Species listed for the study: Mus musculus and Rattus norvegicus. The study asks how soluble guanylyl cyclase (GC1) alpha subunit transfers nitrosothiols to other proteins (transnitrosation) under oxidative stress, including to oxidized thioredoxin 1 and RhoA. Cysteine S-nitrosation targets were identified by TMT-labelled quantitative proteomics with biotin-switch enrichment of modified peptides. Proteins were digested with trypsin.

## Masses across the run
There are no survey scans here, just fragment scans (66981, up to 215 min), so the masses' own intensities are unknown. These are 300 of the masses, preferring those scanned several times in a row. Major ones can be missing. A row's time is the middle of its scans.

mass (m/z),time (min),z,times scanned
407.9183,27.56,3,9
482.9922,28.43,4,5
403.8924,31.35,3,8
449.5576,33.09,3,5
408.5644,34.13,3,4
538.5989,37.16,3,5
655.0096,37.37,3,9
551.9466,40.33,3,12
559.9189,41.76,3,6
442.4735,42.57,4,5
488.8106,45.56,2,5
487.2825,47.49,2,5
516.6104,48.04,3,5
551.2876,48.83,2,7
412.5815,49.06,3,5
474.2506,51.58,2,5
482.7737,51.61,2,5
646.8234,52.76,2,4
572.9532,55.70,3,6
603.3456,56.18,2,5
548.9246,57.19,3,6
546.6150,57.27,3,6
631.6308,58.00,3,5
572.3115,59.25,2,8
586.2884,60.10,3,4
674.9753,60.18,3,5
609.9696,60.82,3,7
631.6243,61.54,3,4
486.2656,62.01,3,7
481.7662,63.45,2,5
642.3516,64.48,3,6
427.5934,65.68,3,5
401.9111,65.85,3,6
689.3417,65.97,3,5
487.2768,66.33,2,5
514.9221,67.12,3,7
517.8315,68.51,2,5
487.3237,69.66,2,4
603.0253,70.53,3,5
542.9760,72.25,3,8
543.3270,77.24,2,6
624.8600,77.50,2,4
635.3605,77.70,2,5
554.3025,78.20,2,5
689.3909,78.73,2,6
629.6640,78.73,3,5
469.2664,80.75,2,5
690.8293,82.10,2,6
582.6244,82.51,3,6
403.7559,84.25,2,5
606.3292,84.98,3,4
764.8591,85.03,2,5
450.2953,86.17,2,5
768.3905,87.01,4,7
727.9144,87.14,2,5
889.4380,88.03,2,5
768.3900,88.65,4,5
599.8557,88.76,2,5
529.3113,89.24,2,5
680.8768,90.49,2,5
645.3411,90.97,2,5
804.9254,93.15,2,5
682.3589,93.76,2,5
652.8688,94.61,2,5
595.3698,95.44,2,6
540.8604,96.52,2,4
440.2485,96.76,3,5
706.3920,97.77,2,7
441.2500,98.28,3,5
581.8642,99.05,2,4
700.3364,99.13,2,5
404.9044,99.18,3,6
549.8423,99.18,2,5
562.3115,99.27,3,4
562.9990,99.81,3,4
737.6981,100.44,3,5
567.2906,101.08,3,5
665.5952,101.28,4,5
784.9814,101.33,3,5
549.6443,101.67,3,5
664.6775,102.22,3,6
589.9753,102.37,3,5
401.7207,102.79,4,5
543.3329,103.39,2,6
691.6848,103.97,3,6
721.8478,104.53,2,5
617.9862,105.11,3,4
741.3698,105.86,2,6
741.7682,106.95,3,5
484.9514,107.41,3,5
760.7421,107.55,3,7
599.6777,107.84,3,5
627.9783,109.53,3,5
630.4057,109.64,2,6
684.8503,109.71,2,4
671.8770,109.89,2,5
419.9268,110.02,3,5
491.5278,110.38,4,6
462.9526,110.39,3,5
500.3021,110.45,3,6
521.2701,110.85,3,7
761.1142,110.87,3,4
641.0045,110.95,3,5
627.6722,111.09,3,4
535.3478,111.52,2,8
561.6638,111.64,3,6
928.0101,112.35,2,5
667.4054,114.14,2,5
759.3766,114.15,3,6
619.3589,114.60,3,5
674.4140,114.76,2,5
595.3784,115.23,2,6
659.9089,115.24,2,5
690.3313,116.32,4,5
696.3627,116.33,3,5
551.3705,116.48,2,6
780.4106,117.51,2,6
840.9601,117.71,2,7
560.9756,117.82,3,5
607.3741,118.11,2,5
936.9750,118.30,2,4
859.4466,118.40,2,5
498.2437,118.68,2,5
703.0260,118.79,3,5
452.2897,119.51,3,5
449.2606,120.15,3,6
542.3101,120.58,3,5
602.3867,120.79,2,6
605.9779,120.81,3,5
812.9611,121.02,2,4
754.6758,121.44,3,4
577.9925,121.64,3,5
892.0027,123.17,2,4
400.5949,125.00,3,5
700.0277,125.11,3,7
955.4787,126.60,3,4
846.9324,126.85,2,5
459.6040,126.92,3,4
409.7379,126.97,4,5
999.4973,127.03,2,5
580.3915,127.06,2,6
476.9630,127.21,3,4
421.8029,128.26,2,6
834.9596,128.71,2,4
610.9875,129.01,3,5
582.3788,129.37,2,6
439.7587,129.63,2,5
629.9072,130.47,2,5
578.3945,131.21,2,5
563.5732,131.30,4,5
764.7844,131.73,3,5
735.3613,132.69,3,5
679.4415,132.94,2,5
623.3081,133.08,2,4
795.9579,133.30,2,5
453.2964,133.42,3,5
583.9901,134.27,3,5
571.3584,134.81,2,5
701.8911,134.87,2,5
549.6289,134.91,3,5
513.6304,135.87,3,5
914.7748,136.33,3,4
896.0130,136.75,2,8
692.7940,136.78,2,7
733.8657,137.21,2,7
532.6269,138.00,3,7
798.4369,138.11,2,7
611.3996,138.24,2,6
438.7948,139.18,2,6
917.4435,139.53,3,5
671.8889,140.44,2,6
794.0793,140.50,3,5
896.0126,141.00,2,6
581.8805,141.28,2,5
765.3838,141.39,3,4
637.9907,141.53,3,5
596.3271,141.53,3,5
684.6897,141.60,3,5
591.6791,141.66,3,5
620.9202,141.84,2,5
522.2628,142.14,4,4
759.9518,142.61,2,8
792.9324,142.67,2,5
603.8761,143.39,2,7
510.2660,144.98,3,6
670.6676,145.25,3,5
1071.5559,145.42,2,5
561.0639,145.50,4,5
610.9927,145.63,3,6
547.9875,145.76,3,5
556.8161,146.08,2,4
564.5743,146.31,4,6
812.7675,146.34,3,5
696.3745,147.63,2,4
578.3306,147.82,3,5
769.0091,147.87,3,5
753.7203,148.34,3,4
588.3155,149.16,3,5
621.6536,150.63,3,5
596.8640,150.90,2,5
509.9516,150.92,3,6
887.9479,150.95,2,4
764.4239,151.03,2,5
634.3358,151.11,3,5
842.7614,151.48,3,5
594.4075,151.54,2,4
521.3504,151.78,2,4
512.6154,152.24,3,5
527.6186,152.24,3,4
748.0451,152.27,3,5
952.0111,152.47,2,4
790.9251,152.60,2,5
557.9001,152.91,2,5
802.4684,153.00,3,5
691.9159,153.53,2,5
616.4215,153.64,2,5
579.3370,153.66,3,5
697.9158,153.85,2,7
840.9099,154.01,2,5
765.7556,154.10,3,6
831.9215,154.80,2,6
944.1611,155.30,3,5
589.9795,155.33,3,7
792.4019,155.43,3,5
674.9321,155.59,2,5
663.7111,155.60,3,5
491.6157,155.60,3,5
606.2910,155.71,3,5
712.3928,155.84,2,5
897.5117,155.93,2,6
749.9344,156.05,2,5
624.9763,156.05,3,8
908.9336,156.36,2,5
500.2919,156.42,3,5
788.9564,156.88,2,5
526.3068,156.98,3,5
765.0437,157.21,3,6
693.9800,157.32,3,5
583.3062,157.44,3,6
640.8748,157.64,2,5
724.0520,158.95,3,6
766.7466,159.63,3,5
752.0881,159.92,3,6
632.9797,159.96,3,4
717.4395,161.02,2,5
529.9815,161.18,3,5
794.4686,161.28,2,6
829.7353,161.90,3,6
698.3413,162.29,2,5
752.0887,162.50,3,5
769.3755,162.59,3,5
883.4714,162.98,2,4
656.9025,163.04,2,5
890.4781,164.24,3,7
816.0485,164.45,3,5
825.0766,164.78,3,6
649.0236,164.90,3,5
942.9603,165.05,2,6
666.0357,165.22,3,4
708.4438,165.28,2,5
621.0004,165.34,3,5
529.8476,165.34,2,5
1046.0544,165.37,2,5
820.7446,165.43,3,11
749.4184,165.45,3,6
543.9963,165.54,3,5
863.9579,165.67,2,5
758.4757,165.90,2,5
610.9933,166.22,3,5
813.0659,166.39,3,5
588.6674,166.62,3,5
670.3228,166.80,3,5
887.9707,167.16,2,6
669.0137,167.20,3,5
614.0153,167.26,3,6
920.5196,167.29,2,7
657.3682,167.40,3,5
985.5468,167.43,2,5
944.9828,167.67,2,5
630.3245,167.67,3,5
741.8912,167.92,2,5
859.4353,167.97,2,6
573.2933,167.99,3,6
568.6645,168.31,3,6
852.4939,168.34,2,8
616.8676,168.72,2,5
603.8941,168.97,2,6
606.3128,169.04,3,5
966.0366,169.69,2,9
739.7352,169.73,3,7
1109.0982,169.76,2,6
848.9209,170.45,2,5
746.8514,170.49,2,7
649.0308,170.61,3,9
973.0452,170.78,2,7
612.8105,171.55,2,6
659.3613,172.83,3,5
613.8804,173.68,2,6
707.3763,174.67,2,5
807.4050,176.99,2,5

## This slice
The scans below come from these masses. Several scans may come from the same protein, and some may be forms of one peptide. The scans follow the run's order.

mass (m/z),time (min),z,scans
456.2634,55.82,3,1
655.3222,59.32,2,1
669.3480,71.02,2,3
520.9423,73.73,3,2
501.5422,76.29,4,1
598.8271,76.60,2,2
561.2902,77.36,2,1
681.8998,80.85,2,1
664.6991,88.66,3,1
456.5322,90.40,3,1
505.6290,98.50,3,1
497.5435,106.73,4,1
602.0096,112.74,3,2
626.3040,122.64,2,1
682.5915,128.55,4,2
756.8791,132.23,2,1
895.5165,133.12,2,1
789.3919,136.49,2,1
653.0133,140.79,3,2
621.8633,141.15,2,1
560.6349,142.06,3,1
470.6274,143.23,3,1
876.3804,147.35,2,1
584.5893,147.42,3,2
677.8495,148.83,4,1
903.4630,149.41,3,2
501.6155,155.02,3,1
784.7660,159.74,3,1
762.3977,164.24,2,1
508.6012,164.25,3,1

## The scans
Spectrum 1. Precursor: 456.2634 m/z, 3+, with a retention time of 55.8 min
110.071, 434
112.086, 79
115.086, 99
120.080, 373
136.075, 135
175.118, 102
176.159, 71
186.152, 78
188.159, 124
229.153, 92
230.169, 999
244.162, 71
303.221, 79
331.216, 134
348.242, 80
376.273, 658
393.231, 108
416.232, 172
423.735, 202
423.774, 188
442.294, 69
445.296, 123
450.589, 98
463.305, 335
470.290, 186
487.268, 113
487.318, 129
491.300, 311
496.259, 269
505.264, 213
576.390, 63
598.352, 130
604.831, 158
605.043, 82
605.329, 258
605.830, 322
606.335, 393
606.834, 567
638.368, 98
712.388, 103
Best candidate: [TMT6plex]-TRQNFDK[TMT6plex]
Conf.: high, 99%
Assigned peaks:
  112.086 imm(R-17)
  120.080 imm(F)
  230.169 cleaved tag
  244.162 b2^2+
  303.221 a1
  331.216 b1
  376.273 y1
  450.589 p-17^3+
  470.290 b2-17
  487.318 b2
  491.300 y2
  496.259 b6^2+
  598.352 b3-17
  638.368 y3
  712.388 b4-17

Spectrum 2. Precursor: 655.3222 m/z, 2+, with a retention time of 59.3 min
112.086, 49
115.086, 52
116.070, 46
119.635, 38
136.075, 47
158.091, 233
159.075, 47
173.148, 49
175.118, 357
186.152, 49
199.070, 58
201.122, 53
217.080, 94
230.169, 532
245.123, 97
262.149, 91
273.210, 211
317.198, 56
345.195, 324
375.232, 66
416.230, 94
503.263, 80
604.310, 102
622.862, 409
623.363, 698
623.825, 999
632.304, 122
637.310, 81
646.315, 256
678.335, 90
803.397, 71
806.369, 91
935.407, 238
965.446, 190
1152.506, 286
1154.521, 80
Best candidate: [TMT6plex]-DASESSELSR
Conf.: high, 99%
Assigned peaks:
  112.086 imm(R-17)
  158.091 y1-17
  175.118 y1
  230.169 cleaved tag
  245.123 y2-17
  262.149 y2
  317.198 a1
  345.195 b1
  375.232 y3
  416.230 b2
  503.263 b3
  604.310 a4
  632.304 b4
  646.315 p-18^2+
  678.335 y6
  806.369 b6
  935.407 b7
  965.446 y9

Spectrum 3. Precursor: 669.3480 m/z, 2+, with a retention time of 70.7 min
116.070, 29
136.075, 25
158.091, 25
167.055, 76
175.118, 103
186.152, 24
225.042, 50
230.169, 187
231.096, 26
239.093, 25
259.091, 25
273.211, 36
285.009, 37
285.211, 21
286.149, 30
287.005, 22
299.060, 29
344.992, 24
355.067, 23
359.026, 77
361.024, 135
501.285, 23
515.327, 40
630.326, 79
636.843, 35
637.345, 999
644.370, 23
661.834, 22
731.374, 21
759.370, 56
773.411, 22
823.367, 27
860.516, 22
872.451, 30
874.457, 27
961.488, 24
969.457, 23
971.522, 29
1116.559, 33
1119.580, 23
Best candidate: [TMT6plex]-M[Oxidation]STEEIVQR
Conf.: fairly high, 90%
Assigned peaks:
  158.091 y1-17
  175.118 y1
  230.169 cleaved tag
  286.149 y2-17
  501.285 b3-64
  515.327 y4
  630.326 b4-64
  637.345 p-64^2+
  644.370 y5
  759.370 b5-64
  773.411 y6
  823.367 b5
  872.451 b6-64
  874.457 y7
  961.488 y8
  971.522 b7-64

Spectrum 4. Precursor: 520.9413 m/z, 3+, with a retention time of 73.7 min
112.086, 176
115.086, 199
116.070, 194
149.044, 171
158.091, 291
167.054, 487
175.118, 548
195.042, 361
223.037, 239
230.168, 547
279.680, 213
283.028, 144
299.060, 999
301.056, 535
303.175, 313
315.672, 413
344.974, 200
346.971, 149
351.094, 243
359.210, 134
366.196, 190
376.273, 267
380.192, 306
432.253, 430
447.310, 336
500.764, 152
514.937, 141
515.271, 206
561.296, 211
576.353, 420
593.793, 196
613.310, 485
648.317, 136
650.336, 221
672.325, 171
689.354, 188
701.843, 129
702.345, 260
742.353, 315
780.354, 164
Best candidate: [TMT6plex]-ERDELQEGLSR
Conf.: high, 99%
Assigned peaks:
  112.086 imm(R-17)
  158.091 y1-17
  175.118 y1
  230.168 cleaved tag
  315.672 b3^2+
  359.210 b1
  380.192 b4^2+
  432.253 y4
  500.764 b6^2+
  514.937 p-18^3+
  515.271 p-18^3+ isotope
  561.296 y5
  593.793 b8^2+
  613.310 b3-17
  650.336 b9^2+
  672.325 y6-17
  689.354 y6
  742.353 b4-17

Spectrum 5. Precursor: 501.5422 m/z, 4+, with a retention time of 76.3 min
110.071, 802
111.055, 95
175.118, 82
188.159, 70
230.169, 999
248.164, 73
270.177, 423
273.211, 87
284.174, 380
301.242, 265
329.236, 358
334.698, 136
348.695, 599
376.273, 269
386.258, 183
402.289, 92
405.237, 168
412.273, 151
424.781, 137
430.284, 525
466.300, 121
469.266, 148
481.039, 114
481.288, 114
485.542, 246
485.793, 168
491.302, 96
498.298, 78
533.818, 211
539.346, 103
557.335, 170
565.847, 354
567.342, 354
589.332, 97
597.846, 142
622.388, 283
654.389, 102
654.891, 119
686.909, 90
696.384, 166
Best candidate: [TMT6plex]-VTHELQAM[Oxidation]K[TMT6plex]DK[TMT6plex]
Conf.: high, 99%
Assigned peaks:
  110.071 imm(H)
  230.169 cleaved tag
  284.174 b3^2+
  301.242 a1
  329.236 b1
  348.695 b4^2+
  376.273 y1
  402.289 a2
  405.237 b5^2+
  412.273 b2-18
  424.781 y3^2+
  430.284 b2
  466.300 y4-64^2+
  469.266 b6^2+
  485.542 p-64^4+
  485.793 p-64^4+ isotope
  491.302 y2
  498.298 y4^2+
  533.818 y5^2+
  539.346 a3
  565.847 y6-64^2+
  567.342 b3
  589.332 y6-17^2+
  597.846 y6^2+
  622.388 y7-64^2+
  654.389 y7^2+
  654.891 y7^2+ isotope
  696.384 b4

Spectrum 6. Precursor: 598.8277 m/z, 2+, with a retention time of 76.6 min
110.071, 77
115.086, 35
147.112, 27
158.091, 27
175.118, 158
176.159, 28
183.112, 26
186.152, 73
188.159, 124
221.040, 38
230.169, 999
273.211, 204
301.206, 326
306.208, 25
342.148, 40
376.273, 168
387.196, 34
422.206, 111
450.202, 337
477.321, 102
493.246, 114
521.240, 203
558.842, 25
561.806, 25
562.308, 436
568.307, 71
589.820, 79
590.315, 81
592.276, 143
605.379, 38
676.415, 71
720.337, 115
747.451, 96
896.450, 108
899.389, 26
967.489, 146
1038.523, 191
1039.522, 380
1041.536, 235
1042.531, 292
Best candidate: [TMT6plex]-AC[Methylthio]AAQTK[TMT6plex]
Conf.: high, 99%
Assigned peaks:
  230.169 cleaved tag
  273.211 a1
  301.206 b1
  376.273 y1
  422.206 a2
  450.202 b2
  477.321 y2
  493.246 a3
  521.240 b3
  589.820 p-18^2+
  590.315 p-17^2+
  592.276 b4
  605.379 y3
  676.415 y4
  720.337 b5
  747.451 y5
  896.450 y6

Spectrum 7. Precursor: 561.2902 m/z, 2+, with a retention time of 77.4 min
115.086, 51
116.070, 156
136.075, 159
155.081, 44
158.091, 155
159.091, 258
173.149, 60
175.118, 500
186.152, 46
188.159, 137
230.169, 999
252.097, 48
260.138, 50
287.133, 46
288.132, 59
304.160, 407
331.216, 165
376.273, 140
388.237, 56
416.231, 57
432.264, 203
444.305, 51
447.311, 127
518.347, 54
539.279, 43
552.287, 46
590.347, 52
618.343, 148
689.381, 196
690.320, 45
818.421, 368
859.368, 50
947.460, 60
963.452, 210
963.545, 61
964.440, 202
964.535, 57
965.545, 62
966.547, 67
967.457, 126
Best candidate: [TMT6plex]-TTWAEER
Conf.: high, 99%
Assigned peaks:
  158.091 y1-17
  159.091 imm(W)
  175.118 y1
  230.169 cleaved tag
  260.138 internal TW-28
  287.133 y2-17
  288.132 internal TW
  304.160 y2
  331.216 b1
  432.264 b2
  552.287 p-18^2+
  590.347 a3
  618.343 b3
  689.381 b4
  690.320 y5
  818.421 b5
  947.460 b6

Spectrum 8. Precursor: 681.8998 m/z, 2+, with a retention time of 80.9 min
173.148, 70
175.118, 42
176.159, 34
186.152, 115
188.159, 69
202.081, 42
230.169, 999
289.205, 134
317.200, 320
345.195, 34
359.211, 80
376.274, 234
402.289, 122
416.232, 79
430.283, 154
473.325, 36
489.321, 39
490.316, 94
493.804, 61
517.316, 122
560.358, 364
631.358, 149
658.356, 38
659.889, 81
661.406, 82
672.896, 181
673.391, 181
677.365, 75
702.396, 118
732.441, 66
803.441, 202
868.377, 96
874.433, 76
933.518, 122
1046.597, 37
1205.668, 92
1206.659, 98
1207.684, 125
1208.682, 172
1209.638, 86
Best candidate: [TMT6plex]-SISNATPSK[TMT6plex]
Conf.: high, 99%
Assigned peaks:
  202.081 internal SN
  230.169 cleaved tag
  289.205 a1
  317.200 b1
  376.274 y1
  402.289 a2
  430.283 b2
  489.321 a3
  517.316 b3
  560.358 y3
  631.358 b4
  661.406 y4
  672.896 p-18^2+
  673.391 p-17^2+
  702.396 b5
  732.441 y5
  803.441 b6
  933.518 y7
  1046.597 y8

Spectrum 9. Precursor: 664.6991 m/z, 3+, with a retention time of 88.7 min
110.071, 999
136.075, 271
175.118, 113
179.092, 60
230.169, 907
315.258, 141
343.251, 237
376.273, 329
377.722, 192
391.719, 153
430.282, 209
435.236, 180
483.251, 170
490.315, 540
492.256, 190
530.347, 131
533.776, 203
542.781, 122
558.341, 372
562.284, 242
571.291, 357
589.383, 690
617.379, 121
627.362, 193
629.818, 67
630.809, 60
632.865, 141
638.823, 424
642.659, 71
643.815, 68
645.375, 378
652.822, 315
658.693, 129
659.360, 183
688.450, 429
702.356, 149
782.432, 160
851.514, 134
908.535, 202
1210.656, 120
Best candidate: [TMT6plex]-LSQSHSNTGYVVNK[TMT6plex]
Conf.: high, 99%
Assigned peaks:
  110.071 imm(H)
  136.075 imm(Y)
  230.169 cleaved tag
  315.258 a1
  343.251 b1
  376.273 y1
  391.719 b5^2+
  430.282 b2
  435.236 b6^2+
  483.251 b7-18^2+
  490.315 y2
  492.256 b7^2+
  530.347 a3
  533.776 b8-18^2+
  542.781 b8^2+
  558.341 b3
  562.284 b9-18^2+
  571.291 b9^2+
  589.383 y3
  617.379 a4
  627.362 b4-18
  643.815 b10-18^2+
  645.375 b4
  652.822 b10^2+
  658.693 p-18^3+
  688.450 y4
  702.356 b11^2+
  782.432 b5
  851.514 y5
  908.535 y6
  1210.656 y9

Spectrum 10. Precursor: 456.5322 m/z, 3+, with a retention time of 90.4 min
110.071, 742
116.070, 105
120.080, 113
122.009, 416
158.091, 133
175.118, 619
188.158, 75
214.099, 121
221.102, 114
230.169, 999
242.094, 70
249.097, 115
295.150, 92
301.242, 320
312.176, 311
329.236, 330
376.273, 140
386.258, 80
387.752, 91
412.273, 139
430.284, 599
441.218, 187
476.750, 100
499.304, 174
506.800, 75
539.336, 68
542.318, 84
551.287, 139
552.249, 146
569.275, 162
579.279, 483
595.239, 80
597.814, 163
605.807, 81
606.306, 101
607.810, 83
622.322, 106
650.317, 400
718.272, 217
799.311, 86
Best candidate: [TMT6plex]-VTC[Methylthio]AC[Methylthio]QEHR
Conf.: high, 99%
Assigned peaks:
  110.071 imm(H)
  158.091 y1-17
  175.118 y1
  230.169 cleaved tag
  295.150 y2-17
  301.242 a1
  312.176 y2
  329.236 b1
  412.273 b2-18
  430.284 b2
  441.218 y3
  551.287 a3
  552.249 y4-17
  569.275 y4
  579.279 b3
  622.322 a4
  650.317 b4
  718.272 y5
  799.311 b5

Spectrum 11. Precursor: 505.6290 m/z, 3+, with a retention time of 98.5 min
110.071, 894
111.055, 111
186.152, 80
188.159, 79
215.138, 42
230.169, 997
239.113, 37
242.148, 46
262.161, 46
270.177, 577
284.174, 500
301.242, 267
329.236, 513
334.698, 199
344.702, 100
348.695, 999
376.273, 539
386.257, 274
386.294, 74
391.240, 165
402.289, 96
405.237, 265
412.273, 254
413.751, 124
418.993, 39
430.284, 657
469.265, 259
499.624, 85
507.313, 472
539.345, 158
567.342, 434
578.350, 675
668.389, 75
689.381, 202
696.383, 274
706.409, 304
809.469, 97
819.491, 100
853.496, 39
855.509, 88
Relative to scan 5, the neutral mass is about 488.27 Da lighter. Shared peaks include scan 5's b2, b3, b3^2+, b4, b4^2+, b5^2+, b6^2+ and y1.
Best candidate: [TMT6plex]-VTHELQAMK[TMT6plex]
Conf.: high, 99%
Assigned peaks:
  110.071 imm(H)
  230.169 cleaved tag
  239.113 internal TH
  242.148 internal LQ
  284.174 b3^2+
  301.242 a1
  329.236 b1
  348.695 b4^2+
  376.273 y1
  402.289 a2
  405.237 b5^2+
  412.273 b2-18
  430.284 b2
  469.265 b6^2+
  499.624 p-18^3+
  507.313 y2
  539.345 a3
  567.342 b3
  578.350 y3
  668.389 a4
  689.381 y4-17
  696.383 b4
  706.409 y4
  809.469 b5
  819.491 y5

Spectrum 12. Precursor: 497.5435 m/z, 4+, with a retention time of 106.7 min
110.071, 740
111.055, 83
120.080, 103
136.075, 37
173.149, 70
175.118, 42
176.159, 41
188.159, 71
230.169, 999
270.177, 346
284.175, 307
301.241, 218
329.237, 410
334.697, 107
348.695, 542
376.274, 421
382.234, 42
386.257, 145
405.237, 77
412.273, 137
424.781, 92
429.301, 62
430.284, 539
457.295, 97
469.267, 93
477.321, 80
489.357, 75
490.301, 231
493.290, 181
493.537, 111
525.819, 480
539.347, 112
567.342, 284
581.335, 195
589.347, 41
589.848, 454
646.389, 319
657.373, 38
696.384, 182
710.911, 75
Compared with scan 5, the neutral mass is about 15.99 Da lighter. Recurring here: scan 5's b3, b3^2+, b4, b4^2+, b5^2+, b6^2+, y1 and y3^2+. Shifted by that mass, divided by the ion's charge: that scan's y4^2+ to 490.301, y5^2+ to 525.819, y6^2+ to 589.848, y7^2+ to 646.389.
Best candidate: [TMT6plex]-VTHELQAMK[TMT6plex]DK[TMT6plex]
Conf.: high, 99%
Assigned peaks:
  110.071 imm(H)
  230.169 cleaved tag
  284.175 b3^2+
  301.241 a1
  329.237 b1
  348.695 b4^2+
  376.274 y1
  405.237 b5^2+
  412.273 b2-18
  424.781 y3^2+
  430.284 b2
  469.267 b6^2+
  490.301 y4^2+
  493.290 p-17^4+
  493.537 p-17^4+ isotope
  525.819 y5^2+
  539.347 a3
  567.342 b3
  581.335 y6-17^2+
  589.848 y6^2+
  646.389 y7^2+
  696.384 b4
  710.911 y8^2+

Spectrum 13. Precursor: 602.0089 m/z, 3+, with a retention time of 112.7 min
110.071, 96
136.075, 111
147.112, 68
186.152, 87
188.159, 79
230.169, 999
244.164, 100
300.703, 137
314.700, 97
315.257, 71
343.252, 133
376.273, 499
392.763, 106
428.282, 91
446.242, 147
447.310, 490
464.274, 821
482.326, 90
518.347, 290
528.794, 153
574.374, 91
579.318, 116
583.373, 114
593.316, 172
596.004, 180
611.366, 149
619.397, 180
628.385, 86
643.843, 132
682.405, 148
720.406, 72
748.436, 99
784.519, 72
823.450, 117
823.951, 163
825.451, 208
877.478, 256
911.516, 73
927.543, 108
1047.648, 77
Best candidate: [TMT6plex]-LREALDEETAAK[TMT6plex]
Conf.: high, 99%
Assigned peaks:
  230.169 cleaved tag
  314.700 b3^2+
  315.257 a1
  343.252 b1
  376.273 y1
  447.310 y2
  464.274 b6^2+
  482.326 b2-17
  518.347 y3
  528.794 b7^2+
  593.316 b8^2+
  596.004 p-18^3+
  611.366 b3-17
  619.397 y4
  643.843 b9^2+
  682.405 b4-17
  748.436 y5
  877.478 y6
  927.543 b6

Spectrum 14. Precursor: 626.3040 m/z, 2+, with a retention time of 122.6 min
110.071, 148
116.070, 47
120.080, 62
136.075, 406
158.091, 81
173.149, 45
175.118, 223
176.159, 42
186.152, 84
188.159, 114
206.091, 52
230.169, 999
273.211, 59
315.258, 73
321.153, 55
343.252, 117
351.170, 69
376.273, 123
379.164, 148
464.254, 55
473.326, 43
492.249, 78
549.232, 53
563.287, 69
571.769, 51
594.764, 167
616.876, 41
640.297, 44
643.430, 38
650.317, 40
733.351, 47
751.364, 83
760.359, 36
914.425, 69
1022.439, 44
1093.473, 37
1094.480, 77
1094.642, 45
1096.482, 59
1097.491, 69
Best candidate: [TMT6plex]-C[Methylthio]IASTYYR
Conf.: high, 99%
Assigned peaks:
  136.075 imm(Y)
  158.091 y1-17
  175.118 y1
  230.169 cleaved tag
  321.153 y2-17
  351.170 a1
  379.164 b1
  464.254 a2
  492.249 b2
  563.287 b3
  650.317 b4
  733.351 b5-18
  751.364 b5
  760.359 y6
  914.425 b6

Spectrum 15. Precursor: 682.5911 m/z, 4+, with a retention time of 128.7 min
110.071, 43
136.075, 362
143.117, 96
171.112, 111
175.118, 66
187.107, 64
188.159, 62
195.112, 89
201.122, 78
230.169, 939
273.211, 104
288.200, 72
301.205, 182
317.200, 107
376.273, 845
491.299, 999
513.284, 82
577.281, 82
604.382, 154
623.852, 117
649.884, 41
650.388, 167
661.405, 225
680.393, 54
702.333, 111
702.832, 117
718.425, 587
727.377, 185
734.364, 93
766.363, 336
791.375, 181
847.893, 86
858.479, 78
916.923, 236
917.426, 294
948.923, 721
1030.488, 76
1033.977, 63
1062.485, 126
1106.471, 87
Best candidate: [TMT6plex]-AM[Oxidation]EVDERPTEQYSDIGGLDK[TMT6plex]
Conf.: high, 99%
Assigned peaks:
  136.075 imm(Y)
  143.117 internal IG-28
  171.112 internal IG
  230.169 cleaved tag
  273.211 a1
  301.205 b1
  376.273 y1
  491.299 y2
  513.284 b3-64
  577.281 b3
  604.382 y3
  661.405 y4
  702.333 b10^2+
  702.832 b10^2+ isotope
  718.425 y5
  727.377 b5-64
  766.363 b11^2+
  791.375 b5
  847.893 b12^2+
  948.923 b14^2+
  1033.977 b16^2+
  1062.485 b17^2+

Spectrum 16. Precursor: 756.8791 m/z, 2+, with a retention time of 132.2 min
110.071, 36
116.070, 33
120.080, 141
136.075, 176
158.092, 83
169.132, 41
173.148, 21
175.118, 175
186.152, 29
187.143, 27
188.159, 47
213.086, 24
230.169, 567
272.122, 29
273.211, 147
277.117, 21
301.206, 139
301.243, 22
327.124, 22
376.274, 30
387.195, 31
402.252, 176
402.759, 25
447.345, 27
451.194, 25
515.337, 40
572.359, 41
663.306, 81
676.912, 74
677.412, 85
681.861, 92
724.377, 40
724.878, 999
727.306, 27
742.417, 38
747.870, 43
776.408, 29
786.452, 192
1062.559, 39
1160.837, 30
Best candidate: [TMT6plex]-ATIGVDFEM[Oxidation]ER
Conf.: high, 99%
Assigned peaks:
  120.080 imm(F)
  158.092 y1-17
  175.118 y1
  230.169 cleaved tag
  272.122 internal GVD
  273.211 a1
  301.206 b1
  387.195 y3-64
  402.252 b2
  451.194 y3
  515.337 b3
  572.359 b4
  663.306 y5-64
  724.878 p-64^2+
  727.306 y5
  747.870 p-18^2+
  786.452 b6
  1062.559 b8

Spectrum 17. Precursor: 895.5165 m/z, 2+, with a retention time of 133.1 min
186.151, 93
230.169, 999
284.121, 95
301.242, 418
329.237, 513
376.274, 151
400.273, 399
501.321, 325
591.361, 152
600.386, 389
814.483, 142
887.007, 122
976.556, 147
Best candidate: [TMT6plex]-VATVVDSVQASQK[TMT6plex]
Conf.: high, 99%
Assigned peaks:
  230.169 cleaved tag
  301.242 a1
  329.237 b1
  376.274 y1
  400.273 b2
  501.321 b3
  591.361 y3
  600.386 b4
  814.483 b6
  887.007 p-17^2+
  976.556 y7

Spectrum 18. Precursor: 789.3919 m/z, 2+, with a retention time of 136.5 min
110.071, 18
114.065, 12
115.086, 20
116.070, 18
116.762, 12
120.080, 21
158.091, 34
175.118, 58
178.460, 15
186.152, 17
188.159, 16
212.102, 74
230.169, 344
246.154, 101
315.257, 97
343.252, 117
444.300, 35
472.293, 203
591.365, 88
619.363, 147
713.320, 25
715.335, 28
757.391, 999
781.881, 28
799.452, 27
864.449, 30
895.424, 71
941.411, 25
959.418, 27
Best candidate: [TMT6plex]-IEFPM[Oxidation]PNEEAR
Conf.: high, 99%
Assigned peaks:
  120.080 imm(F)
  158.091 y1-17
  175.118 y1
  230.169 cleaved tag
  246.154 y2
  315.257 a1
  343.252 b1
  444.300 a2
  472.293 b2
  591.365 a3
  619.363 b3
  715.335 y6
  757.391 p-64^2+
  799.452 b5-64
  895.424 y8-64
  941.411 y8-18
  959.418 y8

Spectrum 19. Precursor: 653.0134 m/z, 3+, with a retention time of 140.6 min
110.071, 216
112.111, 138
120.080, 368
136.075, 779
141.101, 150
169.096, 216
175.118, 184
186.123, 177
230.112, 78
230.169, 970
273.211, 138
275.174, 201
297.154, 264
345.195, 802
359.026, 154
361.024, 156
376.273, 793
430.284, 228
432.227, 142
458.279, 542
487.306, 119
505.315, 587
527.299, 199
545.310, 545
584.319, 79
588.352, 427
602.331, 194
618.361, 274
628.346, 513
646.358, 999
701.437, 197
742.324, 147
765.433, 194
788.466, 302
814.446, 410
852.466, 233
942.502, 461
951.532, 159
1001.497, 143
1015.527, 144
Best candidate: [TMT6plex]-DLSTPAQYSLM[Oxidation]EK[TMT6plex]
Conf.: high, 99%
Assigned peaks:
  136.075 imm(Y)
  141.101 internal PA-28
  169.096 internal PA
  230.169 cleaved tag
  297.154 internal PAQ
  345.195 b1
  376.273 y1
  430.284 a2
  458.279 b2
  487.306 y2-18
  505.315 y2
  527.299 b3-18
  545.310 b3
  588.352 y3-64
  618.361 a4
  628.346 b4-18
  646.358 b4
  701.437 y4-64
  765.433 y4
  788.466 y5-64
  814.446 b6
  852.466 y5
  942.502 b7
  951.532 y6-64
  1015.527 y6

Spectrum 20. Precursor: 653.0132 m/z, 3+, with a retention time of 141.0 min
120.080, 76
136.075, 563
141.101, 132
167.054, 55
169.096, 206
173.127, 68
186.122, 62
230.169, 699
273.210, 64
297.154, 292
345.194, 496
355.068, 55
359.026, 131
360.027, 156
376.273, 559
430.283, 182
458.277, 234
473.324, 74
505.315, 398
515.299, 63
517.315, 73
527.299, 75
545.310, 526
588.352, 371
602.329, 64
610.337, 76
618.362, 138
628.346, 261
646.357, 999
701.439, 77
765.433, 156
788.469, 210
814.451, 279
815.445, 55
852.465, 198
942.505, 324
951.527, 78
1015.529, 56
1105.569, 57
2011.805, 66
Same precursor as scan 19 and at about the same time. Shared peaks include scan 19's b4, b6, b7, y1, y2, y4, y5 and y6.
Best candidate: [TMT6plex]-DLSTPAQYSLM[Oxidation]EK[TMT6plex]
Conf.: high, 99%
Assigned peaks:
  136.075 imm(Y)
  141.101 internal PA-28
  169.096 internal PA
  230.169 cleaved tag
  297.154 internal PAQ
  345.194 b1
  376.273 y1
  430.283 a2
  458.277 b2
  505.315 y2
  517.315 a3
  527.299 b3-18
  545.310 b3
  588.352 y3-64
  618.362 a4
  628.346 b4-18
  646.357 b4
  701.439 y4-64
  765.433 y4
  788.469 y5-64
  814.451 b6
  852.465 y5
  942.505 b7
  951.527 y6-64
  1015.529 y6
  1105.569 b8

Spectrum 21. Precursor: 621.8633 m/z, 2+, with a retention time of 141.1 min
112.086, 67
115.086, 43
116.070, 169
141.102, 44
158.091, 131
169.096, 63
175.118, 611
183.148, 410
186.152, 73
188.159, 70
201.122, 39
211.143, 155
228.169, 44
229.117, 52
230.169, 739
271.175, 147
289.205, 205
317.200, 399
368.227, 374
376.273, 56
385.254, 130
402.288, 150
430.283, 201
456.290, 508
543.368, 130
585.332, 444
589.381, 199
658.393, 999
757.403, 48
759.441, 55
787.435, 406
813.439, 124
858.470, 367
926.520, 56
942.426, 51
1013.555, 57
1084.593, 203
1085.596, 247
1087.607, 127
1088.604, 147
Best candidate: [TMT6plex]-SILDEAPLR
Conf.: high, 99%
Assigned peaks:
  112.086 imm(R-17)
  141.102 internal AP-28
  158.091 y1-17
  169.096 internal AP
  175.118 y1
  183.148 internal PL-28
  201.122 internal LD-28
  211.143 internal PL
  229.117 internal LD
  230.169 cleaved tag
  271.175 y2-17
  289.205 a1
  317.200 b1
  368.227 y3-17
  385.254 y3
  402.288 a2
  430.283 b2
  456.290 y4
  543.368 b3
  585.332 y5
  658.393 b4
  759.441 a5
  787.435 b5
  813.439 y7
  858.470 b6
  926.520 y8

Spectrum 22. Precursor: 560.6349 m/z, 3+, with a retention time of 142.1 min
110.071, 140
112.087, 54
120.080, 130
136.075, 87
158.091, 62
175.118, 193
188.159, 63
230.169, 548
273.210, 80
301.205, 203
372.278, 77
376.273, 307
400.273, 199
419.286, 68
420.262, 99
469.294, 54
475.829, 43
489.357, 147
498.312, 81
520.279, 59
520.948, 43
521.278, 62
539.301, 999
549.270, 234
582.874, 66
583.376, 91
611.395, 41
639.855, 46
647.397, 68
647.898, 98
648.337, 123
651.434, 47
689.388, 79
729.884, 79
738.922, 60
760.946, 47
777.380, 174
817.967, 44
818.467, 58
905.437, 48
Best candidate: [TMT6plex]-AVC[Methylthio]VEAGM[Oxidation]IALRR
Conf.: high, 99%
Assigned peaks:
  112.087 imm(R-17)
  158.091 y1-17
  175.118 y1
  230.169 cleaved tag
  273.210 a1
  301.205 b1
  372.278 a2
  400.273 b2
  498.312 y4-17
  521.278 a3
  539.301 p-64^3+
  549.270 b3
  611.395 y5-17
  648.337 b4
  777.380 b5
  905.437 b7

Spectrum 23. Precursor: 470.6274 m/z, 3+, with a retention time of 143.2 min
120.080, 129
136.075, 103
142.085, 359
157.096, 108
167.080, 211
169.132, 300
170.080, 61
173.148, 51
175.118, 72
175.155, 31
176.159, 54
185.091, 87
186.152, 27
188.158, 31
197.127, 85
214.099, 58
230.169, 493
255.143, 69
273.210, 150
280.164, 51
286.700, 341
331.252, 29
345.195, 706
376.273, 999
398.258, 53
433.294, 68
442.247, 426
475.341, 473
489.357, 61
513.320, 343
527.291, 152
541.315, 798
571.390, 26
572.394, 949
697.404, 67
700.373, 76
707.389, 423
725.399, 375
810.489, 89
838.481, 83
Best candidate: [TMT6plex]-DPVPSLPVK[TMT6plex]
Conf.: high, 99%
Assigned peaks:
  157.096 internal PS-28
  167.080 internal PS-18
  169.132 internal PV-28
  185.091 internal PS
  197.127 internal PV
  230.169 cleaved tag
  286.700 y3^2+
  345.195 b1
  376.273 y1
  442.247 b2
  475.341 y2
  513.320 a3
  541.315 b3
  572.394 y3
  697.404 a5
  707.389 b5-18
  725.399 b5
  810.489 a6
  838.481 b6

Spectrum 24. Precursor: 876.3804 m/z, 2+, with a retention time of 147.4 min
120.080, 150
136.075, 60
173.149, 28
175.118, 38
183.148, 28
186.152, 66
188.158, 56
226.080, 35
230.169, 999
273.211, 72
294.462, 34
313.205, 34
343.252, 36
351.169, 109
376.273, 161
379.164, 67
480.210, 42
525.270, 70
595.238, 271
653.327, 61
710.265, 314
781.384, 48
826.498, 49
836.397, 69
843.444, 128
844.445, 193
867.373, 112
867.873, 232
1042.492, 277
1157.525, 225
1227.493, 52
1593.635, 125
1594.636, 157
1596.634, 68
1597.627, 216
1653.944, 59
Best candidate: [TMT6plex]-C[Methylthio]TDDFNGAQC[Methylthio]K[TMT6plex]
Conf.: high, 99%
Assigned peaks:
  120.080 imm(F)
  230.169 cleaved tag
  351.169 a1
  376.273 y1
  379.164 b1
  480.210 b2
  525.270 y2
  595.238 b3
  653.327 y3
  710.265 b4
  781.384 y5
  867.373 p-18^2+
  867.873 p-17^2+
  1042.492 y7
  1157.525 y8
  1227.493 b9

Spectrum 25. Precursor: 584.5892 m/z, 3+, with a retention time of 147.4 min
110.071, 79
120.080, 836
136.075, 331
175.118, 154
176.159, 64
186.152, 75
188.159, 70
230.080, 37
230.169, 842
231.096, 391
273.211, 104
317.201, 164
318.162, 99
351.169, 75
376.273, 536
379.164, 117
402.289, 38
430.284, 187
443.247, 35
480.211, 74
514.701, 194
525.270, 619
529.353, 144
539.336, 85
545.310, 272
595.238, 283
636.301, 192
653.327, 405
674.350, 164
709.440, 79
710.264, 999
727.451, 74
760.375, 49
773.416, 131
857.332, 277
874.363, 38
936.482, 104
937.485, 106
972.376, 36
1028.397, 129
The same neutral mass as scan 24, in a different charge state and at about the same time. The peaks in common include scan 24's b1, b2, b3, b4, y1, y2 and y3.
Best candidate: [TMT6plex]-C[Methylthio]TDDFNGAQC[Methylthio]K[TMT6plex]
Conf.: high, 99%
Assigned peaks:
  120.080 imm(F)
  230.169 cleaved tag
  351.169 a1
  376.273 y1
  379.164 b1
  480.211 b2
  525.270 y2
  595.238 b3
  636.301 y3-17
  653.327 y3
  710.264 b4
  857.332 b5
  1028.397 b7

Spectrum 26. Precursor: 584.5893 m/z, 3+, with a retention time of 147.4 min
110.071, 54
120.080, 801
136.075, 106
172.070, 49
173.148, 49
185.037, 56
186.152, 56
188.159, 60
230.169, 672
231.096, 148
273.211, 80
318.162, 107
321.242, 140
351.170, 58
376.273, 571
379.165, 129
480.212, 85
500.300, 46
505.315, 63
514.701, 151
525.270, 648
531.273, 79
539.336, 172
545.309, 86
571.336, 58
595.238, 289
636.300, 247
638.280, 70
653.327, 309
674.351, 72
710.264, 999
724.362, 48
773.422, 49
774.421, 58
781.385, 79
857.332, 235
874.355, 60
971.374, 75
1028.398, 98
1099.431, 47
The same neutral mass as scan 24, in a different charge state and at about the same time. Shared peaks include scan 24's b1, b2, b3, b4, y1, y2, y3 and y5.
Best candidate: [TMT6plex]-C[Methylthio]TDDFNGAQC[Methylthio]K[TMT6plex]
Conf.: high, 99%
Assigned peaks:
  120.080 imm(F)
  172.070 internal NG
  230.169 cleaved tag
  351.170 a1
  376.273 y1
  379.165 b1
  480.212 b2
  525.270 y2
  595.238 b3
  636.300 y3-17
  653.327 y3
  710.264 b4
  724.362 y4
  781.385 y5
  857.332 b5
  971.374 b6
  1028.398 b7
  1099.431 b8

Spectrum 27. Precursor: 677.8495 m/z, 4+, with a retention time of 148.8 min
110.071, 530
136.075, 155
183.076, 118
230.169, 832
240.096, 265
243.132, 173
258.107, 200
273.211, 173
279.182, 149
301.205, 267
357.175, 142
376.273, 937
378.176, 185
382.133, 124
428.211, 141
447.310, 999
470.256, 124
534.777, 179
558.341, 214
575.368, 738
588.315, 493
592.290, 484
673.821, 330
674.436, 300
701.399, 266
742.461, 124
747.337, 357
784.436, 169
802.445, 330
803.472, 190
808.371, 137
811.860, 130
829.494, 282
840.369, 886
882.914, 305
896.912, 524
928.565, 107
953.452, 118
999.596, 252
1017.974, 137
Best candidate: [TMT6plex]-GATELTHEDYM[Oxidation]EGILEVQAK[TMT6plex]
Conf.: high, 99%
Assigned peaks:
  110.071 imm(H)
  136.075 imm(Y)
  230.169 cleaved tag
  243.132 internal EL
  357.175 internal EVQ
  376.273 y1
  382.133 internal HED
  428.211 internal EVQA
  447.310 y2
  470.256 b7^2+
  534.777 b8^2+
  558.341 y3-17
  575.368 y3
  588.315 b4
  592.290 b9^2+
  673.821 b10^2+
  674.436 y4
  701.399 b5
  747.337 b11^2+
  784.436 b6-18
  802.445 b6
  803.472 y5
  811.860 b12^2+
  840.369 b13^2+
  896.912 b14^2+
  953.452 b15^2+
  1017.974 b16^2+

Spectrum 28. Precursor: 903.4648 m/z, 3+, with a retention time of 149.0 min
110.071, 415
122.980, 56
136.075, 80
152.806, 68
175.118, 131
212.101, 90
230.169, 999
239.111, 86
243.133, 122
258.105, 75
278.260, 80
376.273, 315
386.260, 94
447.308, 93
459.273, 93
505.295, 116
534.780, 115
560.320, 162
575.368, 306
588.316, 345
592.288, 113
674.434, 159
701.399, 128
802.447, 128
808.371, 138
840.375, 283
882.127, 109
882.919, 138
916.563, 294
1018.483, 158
The same neutral mass as scan 27, at another charge and at about the same time. The peaks in common include that scan's b6, b8^2+, b9^2+, b13^2+, y1, y2, y3 and y4.
Best candidate: [TMT6plex]-GATELTHEDYM[Oxidation]EGILEVQAK[TMT6plex]
Conf.: high, 99%
Assigned peaks:
  110.071 imm(H)
  136.075 imm(Y)
  230.169 cleaved tag
  239.111 internal TH
  243.133 internal EL
  376.273 y1
  447.308 y2
  459.273 b3
  534.780 b8^2+
  560.320 a4
  575.368 y3
  588.316 b4
  592.288 b9^2+
  674.434 y4
  701.399 b5
  802.447 b6
  840.375 b13^2+
  882.127 p-64^3+
  916.563 y6

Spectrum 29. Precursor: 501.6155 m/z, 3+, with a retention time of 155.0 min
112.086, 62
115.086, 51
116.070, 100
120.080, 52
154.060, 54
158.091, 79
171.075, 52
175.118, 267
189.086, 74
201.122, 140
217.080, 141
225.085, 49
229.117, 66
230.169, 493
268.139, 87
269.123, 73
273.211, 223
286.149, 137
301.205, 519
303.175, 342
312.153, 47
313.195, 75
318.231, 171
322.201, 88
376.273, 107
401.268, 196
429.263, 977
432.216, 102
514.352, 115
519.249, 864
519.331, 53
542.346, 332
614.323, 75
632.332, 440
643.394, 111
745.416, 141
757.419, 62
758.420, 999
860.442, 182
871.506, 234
Best candidate: [TMT6plex]-AQLTDLLSEQR
Conf.: high, 99%
Assigned peaks:
  112.086 imm(R-17)
  158.091 y1-17
  175.118 y1
  189.086 internal TD-28
  201.122 internal LS
  217.080 internal TD
  229.117 internal DL
  230.169 cleaved tag
  273.211 a1
  286.149 y2-17
  301.205 b1
  303.175 y2
  401.268 a2
  429.263 b2
  432.216 y3
  514.352 a3
  519.249 y4
  542.346 b3
  614.323 y5-18
  632.332 y5
  643.394 b4
  745.416 y6
  758.420 b5
  860.442 y7
  871.506 b6

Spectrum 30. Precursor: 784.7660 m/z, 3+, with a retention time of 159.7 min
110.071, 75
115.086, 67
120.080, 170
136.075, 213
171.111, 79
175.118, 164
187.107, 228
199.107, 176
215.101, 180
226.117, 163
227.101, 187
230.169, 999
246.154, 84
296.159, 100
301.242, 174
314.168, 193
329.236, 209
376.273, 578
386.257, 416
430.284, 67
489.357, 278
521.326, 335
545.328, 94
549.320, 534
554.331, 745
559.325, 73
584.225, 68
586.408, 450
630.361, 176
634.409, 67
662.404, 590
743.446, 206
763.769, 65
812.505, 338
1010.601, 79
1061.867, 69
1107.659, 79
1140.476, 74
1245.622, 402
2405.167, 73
Best candidate: [TMT6plex]-VGYIPQEGGDPPTPEPLK[TMT6plex]
Conf.: high, 99%
Assigned peaks:
  136.075 imm(Y)
  171.111 internal PT-28
  199.107 internal PT
  226.117 internal PQ
  227.101 internal PE
  230.169 cleaved tag
  296.159 internal PPT
  301.242 a1
  329.236 b1
  376.273 y1
  386.257 b2
  489.357 y2
  521.326 a3
  545.328 y8-18^2+
  549.320 b3
  554.331 y8^2+
  584.225 internal PQEGGD
  586.408 y3
  634.409 a4
  662.404 b4
  812.505 y5
  1010.601 y7
  1107.659 y8
  1245.622 b10

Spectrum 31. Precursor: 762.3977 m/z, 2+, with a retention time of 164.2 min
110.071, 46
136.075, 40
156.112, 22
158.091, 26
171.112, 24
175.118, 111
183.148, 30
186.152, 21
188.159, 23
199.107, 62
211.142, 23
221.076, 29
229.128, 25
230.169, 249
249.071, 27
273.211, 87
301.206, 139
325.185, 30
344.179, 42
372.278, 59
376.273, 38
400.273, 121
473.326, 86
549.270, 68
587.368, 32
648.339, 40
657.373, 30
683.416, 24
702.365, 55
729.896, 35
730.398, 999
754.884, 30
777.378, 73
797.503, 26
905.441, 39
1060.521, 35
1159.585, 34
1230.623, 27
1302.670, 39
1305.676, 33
Relative to scan 22, the neutral mass is about 156.10 Da lighter. Shared peaks include scan 22's b1, b2, b3, b4, b5, b7 and y1.
Best candidate: [TMT6plex]-AVC[Methylthio]VEAGM[Oxidation]IALR
Conf.: high, 99%
Assigned peaks:
  158.091 y1-17
  175.118 y1
  221.076 internal VC[Methylthio]-28
  230.169 cleaved tag
  249.071 internal VC[Methylthio]
  273.211 a1
  301.206 b1
  372.278 a2
  400.273 b2
  549.270 b3
  648.339 b4
  683.416 y7-64
  730.398 p-64^2+
  777.378 b5
  905.441 b7
  1060.521 y10-64
  1159.585 y11-64

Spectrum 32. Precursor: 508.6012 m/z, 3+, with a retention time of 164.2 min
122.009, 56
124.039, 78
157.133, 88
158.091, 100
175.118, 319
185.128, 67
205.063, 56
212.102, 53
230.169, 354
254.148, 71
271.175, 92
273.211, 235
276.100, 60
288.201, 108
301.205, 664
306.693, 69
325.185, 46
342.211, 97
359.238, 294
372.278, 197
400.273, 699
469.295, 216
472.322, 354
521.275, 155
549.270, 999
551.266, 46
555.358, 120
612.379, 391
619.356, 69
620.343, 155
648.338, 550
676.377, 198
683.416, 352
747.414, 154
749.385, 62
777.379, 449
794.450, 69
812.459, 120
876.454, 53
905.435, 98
Same neutral mass as scan 31, in a different charge state and at about the same time. The peaks in common include scan 31's b1, b2, b3, b4, b5, b7 and y1.
Best candidate: [TMT6plex]-AVC[Methylthio]VEAGM[Oxidation]IALR
Conf.: high, 99%
Assigned peaks:
  157.133 internal IA-28
  158.091 y1-17
  175.118 y1
  185.128 internal IA
  205.063 internal GM[Oxidation]
  230.169 cleaved tag
  271.175 y2-17
  273.211 a1
  276.100 internal AGM[Oxidation]
  288.201 y2
  301.205 b1
  342.211 y3-17
  359.238 y3
  372.278 a2
  400.273 b2
  472.322 y4
  521.275 a3
  549.270 b3
  555.358 y5-64
  612.379 y6-64
  619.356 y5
  620.343 a4
  648.338 b4
  676.377 y6
  683.416 y7-64
  747.414 y7
  749.385 a5
  777.379 b5
  812.459 y8-64
  876.454 y8
  905.435 b7

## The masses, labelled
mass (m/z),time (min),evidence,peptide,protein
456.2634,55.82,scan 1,[TMT6plex]-TRQNFDK[TMT6plex],Cavin4
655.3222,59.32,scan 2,[TMT6plex]-DASESSELSR,Rabep2
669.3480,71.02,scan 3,[TMT6plex]-M[Oxidation]STEEIVQR,Psmc3
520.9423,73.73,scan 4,[TMT6plex]-ERDELQEGLSR,Rabep2
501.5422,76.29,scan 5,[TMT6plex]-VTHELQAM[Oxidation]K[TMT6plex]DK[TMT6plex],Psmc3
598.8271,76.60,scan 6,[TMT6plex]-AC[Methylthio]AAQTK[TMT6plex],Psmc3
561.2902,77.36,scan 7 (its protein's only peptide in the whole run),[TMT6plex]-TTWAEER,Lsm14b (rests on one peptide)
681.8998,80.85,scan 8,[TMT6plex]-SISNATPSK[TMT6plex],Cavin4
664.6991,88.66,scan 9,[TMT6plex]-LSQSHSNTGYVVNK[TMT6plex],Cavin4
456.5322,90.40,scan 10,[TMT6plex]-VTC[Methylthio]AC[Methylthio]QEHR,Rab34
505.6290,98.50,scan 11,[TMT6plex]-VTHELQAMK[TMT6plex],Psmc3
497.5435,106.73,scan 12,[TMT6plex]-VTHELQAMK[TMT6plex]DK[TMT6plex],Psmc3
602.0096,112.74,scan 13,[TMT6plex]-LREALDEETAAK[TMT6plex],Rabep2
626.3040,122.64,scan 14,[TMT6plex]-C[Methylthio]IASTYYR,Rab34
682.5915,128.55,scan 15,[TMT6plex]-AM[Oxidation]EVDERPTEQYSDIGGLDK[TMT6plex],Psmc3
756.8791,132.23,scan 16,[TMT6plex]-ATIGVDFEM[Oxidation]ER,Rab34
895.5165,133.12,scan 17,[TMT6plex]-VATVVDSVQASQK[TMT6plex],Cavin4
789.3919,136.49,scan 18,[TMT6plex]-IEFPM[Oxidation]PNEEAR,Psmc3
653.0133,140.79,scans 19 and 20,[TMT6plex]-DLSTPAQYSLM[Oxidation]EK[TMT6plex],Rab34
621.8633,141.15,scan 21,[TMT6plex]-SILDEAPLR,Rabep2
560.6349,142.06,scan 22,[TMT6plex]-AVC[Methylthio]VEAGM[Oxidation]IALRR,Psmc3
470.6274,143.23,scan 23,[TMT6plex]-DPVPSLPVK[TMT6plex],Ndufaf4
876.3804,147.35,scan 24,[TMT6plex]-C[Methylthio]TDDFNGAQC[Methylthio]K[TMT6plex],Psmc3
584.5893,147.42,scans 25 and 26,[TMT6plex]-C[Methylthio]TDDFNGAQC[Methylthio]K[TMT6plex],Psmc3
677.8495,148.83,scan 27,[TMT6plex]-GATELTHEDYM[Oxidation]EGILEVQAK[TMT6plex],Psmc3
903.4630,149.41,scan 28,[TMT6plex]-GATELTHEDYM[Oxidation]EGILEVQAK[TMT6plex],Psmc3
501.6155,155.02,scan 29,[TMT6plex]-AQLTDLLSEQR,Rabep2
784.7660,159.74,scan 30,[TMT6plex]-VGYIPQEGGDPPTPEPLK[TMT6plex],Cavin4
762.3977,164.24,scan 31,[TMT6plex]-AVC[Methylthio]VEAGM[Oxidation]IALR,Psmc3
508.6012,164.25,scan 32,[TMT6plex]-AVC[Methylthio]VEAGM[Oxidation]IALR,Psmc3

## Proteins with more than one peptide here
- Scans 1, 8, 9, 17 and 30: 5 peptides of Caveolae-associated protein 4 (Cavin4, B1PRL5, Rattus norvegicus). These scans cover residues 40-52, 75-88, 209-215, 257-265 and 322-339 of its 362 residues.
- Scans 2, 4, 13, 21 and 29: 5 peptides of Rab GTPase-binding effector protein 2 (Rabep2, Q62835, Rattus norvegicus). These scans cover residues 20-29, 297-307, 434-445, 483-493 and 538-546 of its 554 residues.
- Scans 3, 5, 6, 11, 12, 15, 18, 22, 24, 25, 26, 27, 28, 31 and 32: 10 peptides of 26S proteasome regulatory subunit 6A (Psmc3, Q63569, Rattus norvegicus). These scans cover residues 36-44, 62-72, 174-193, 239-245, 352-362 and 387-430 of its 439 residues.
- Scans 10, 14, 16, 19 and 20: 4 peptides of Ras-related protein Rab-34 (Rab34, Q5U1Y1, Rattus norvegicus). These scans cover residues 36-44, 83-93, 116-123 and 169-181 of its 259 residues.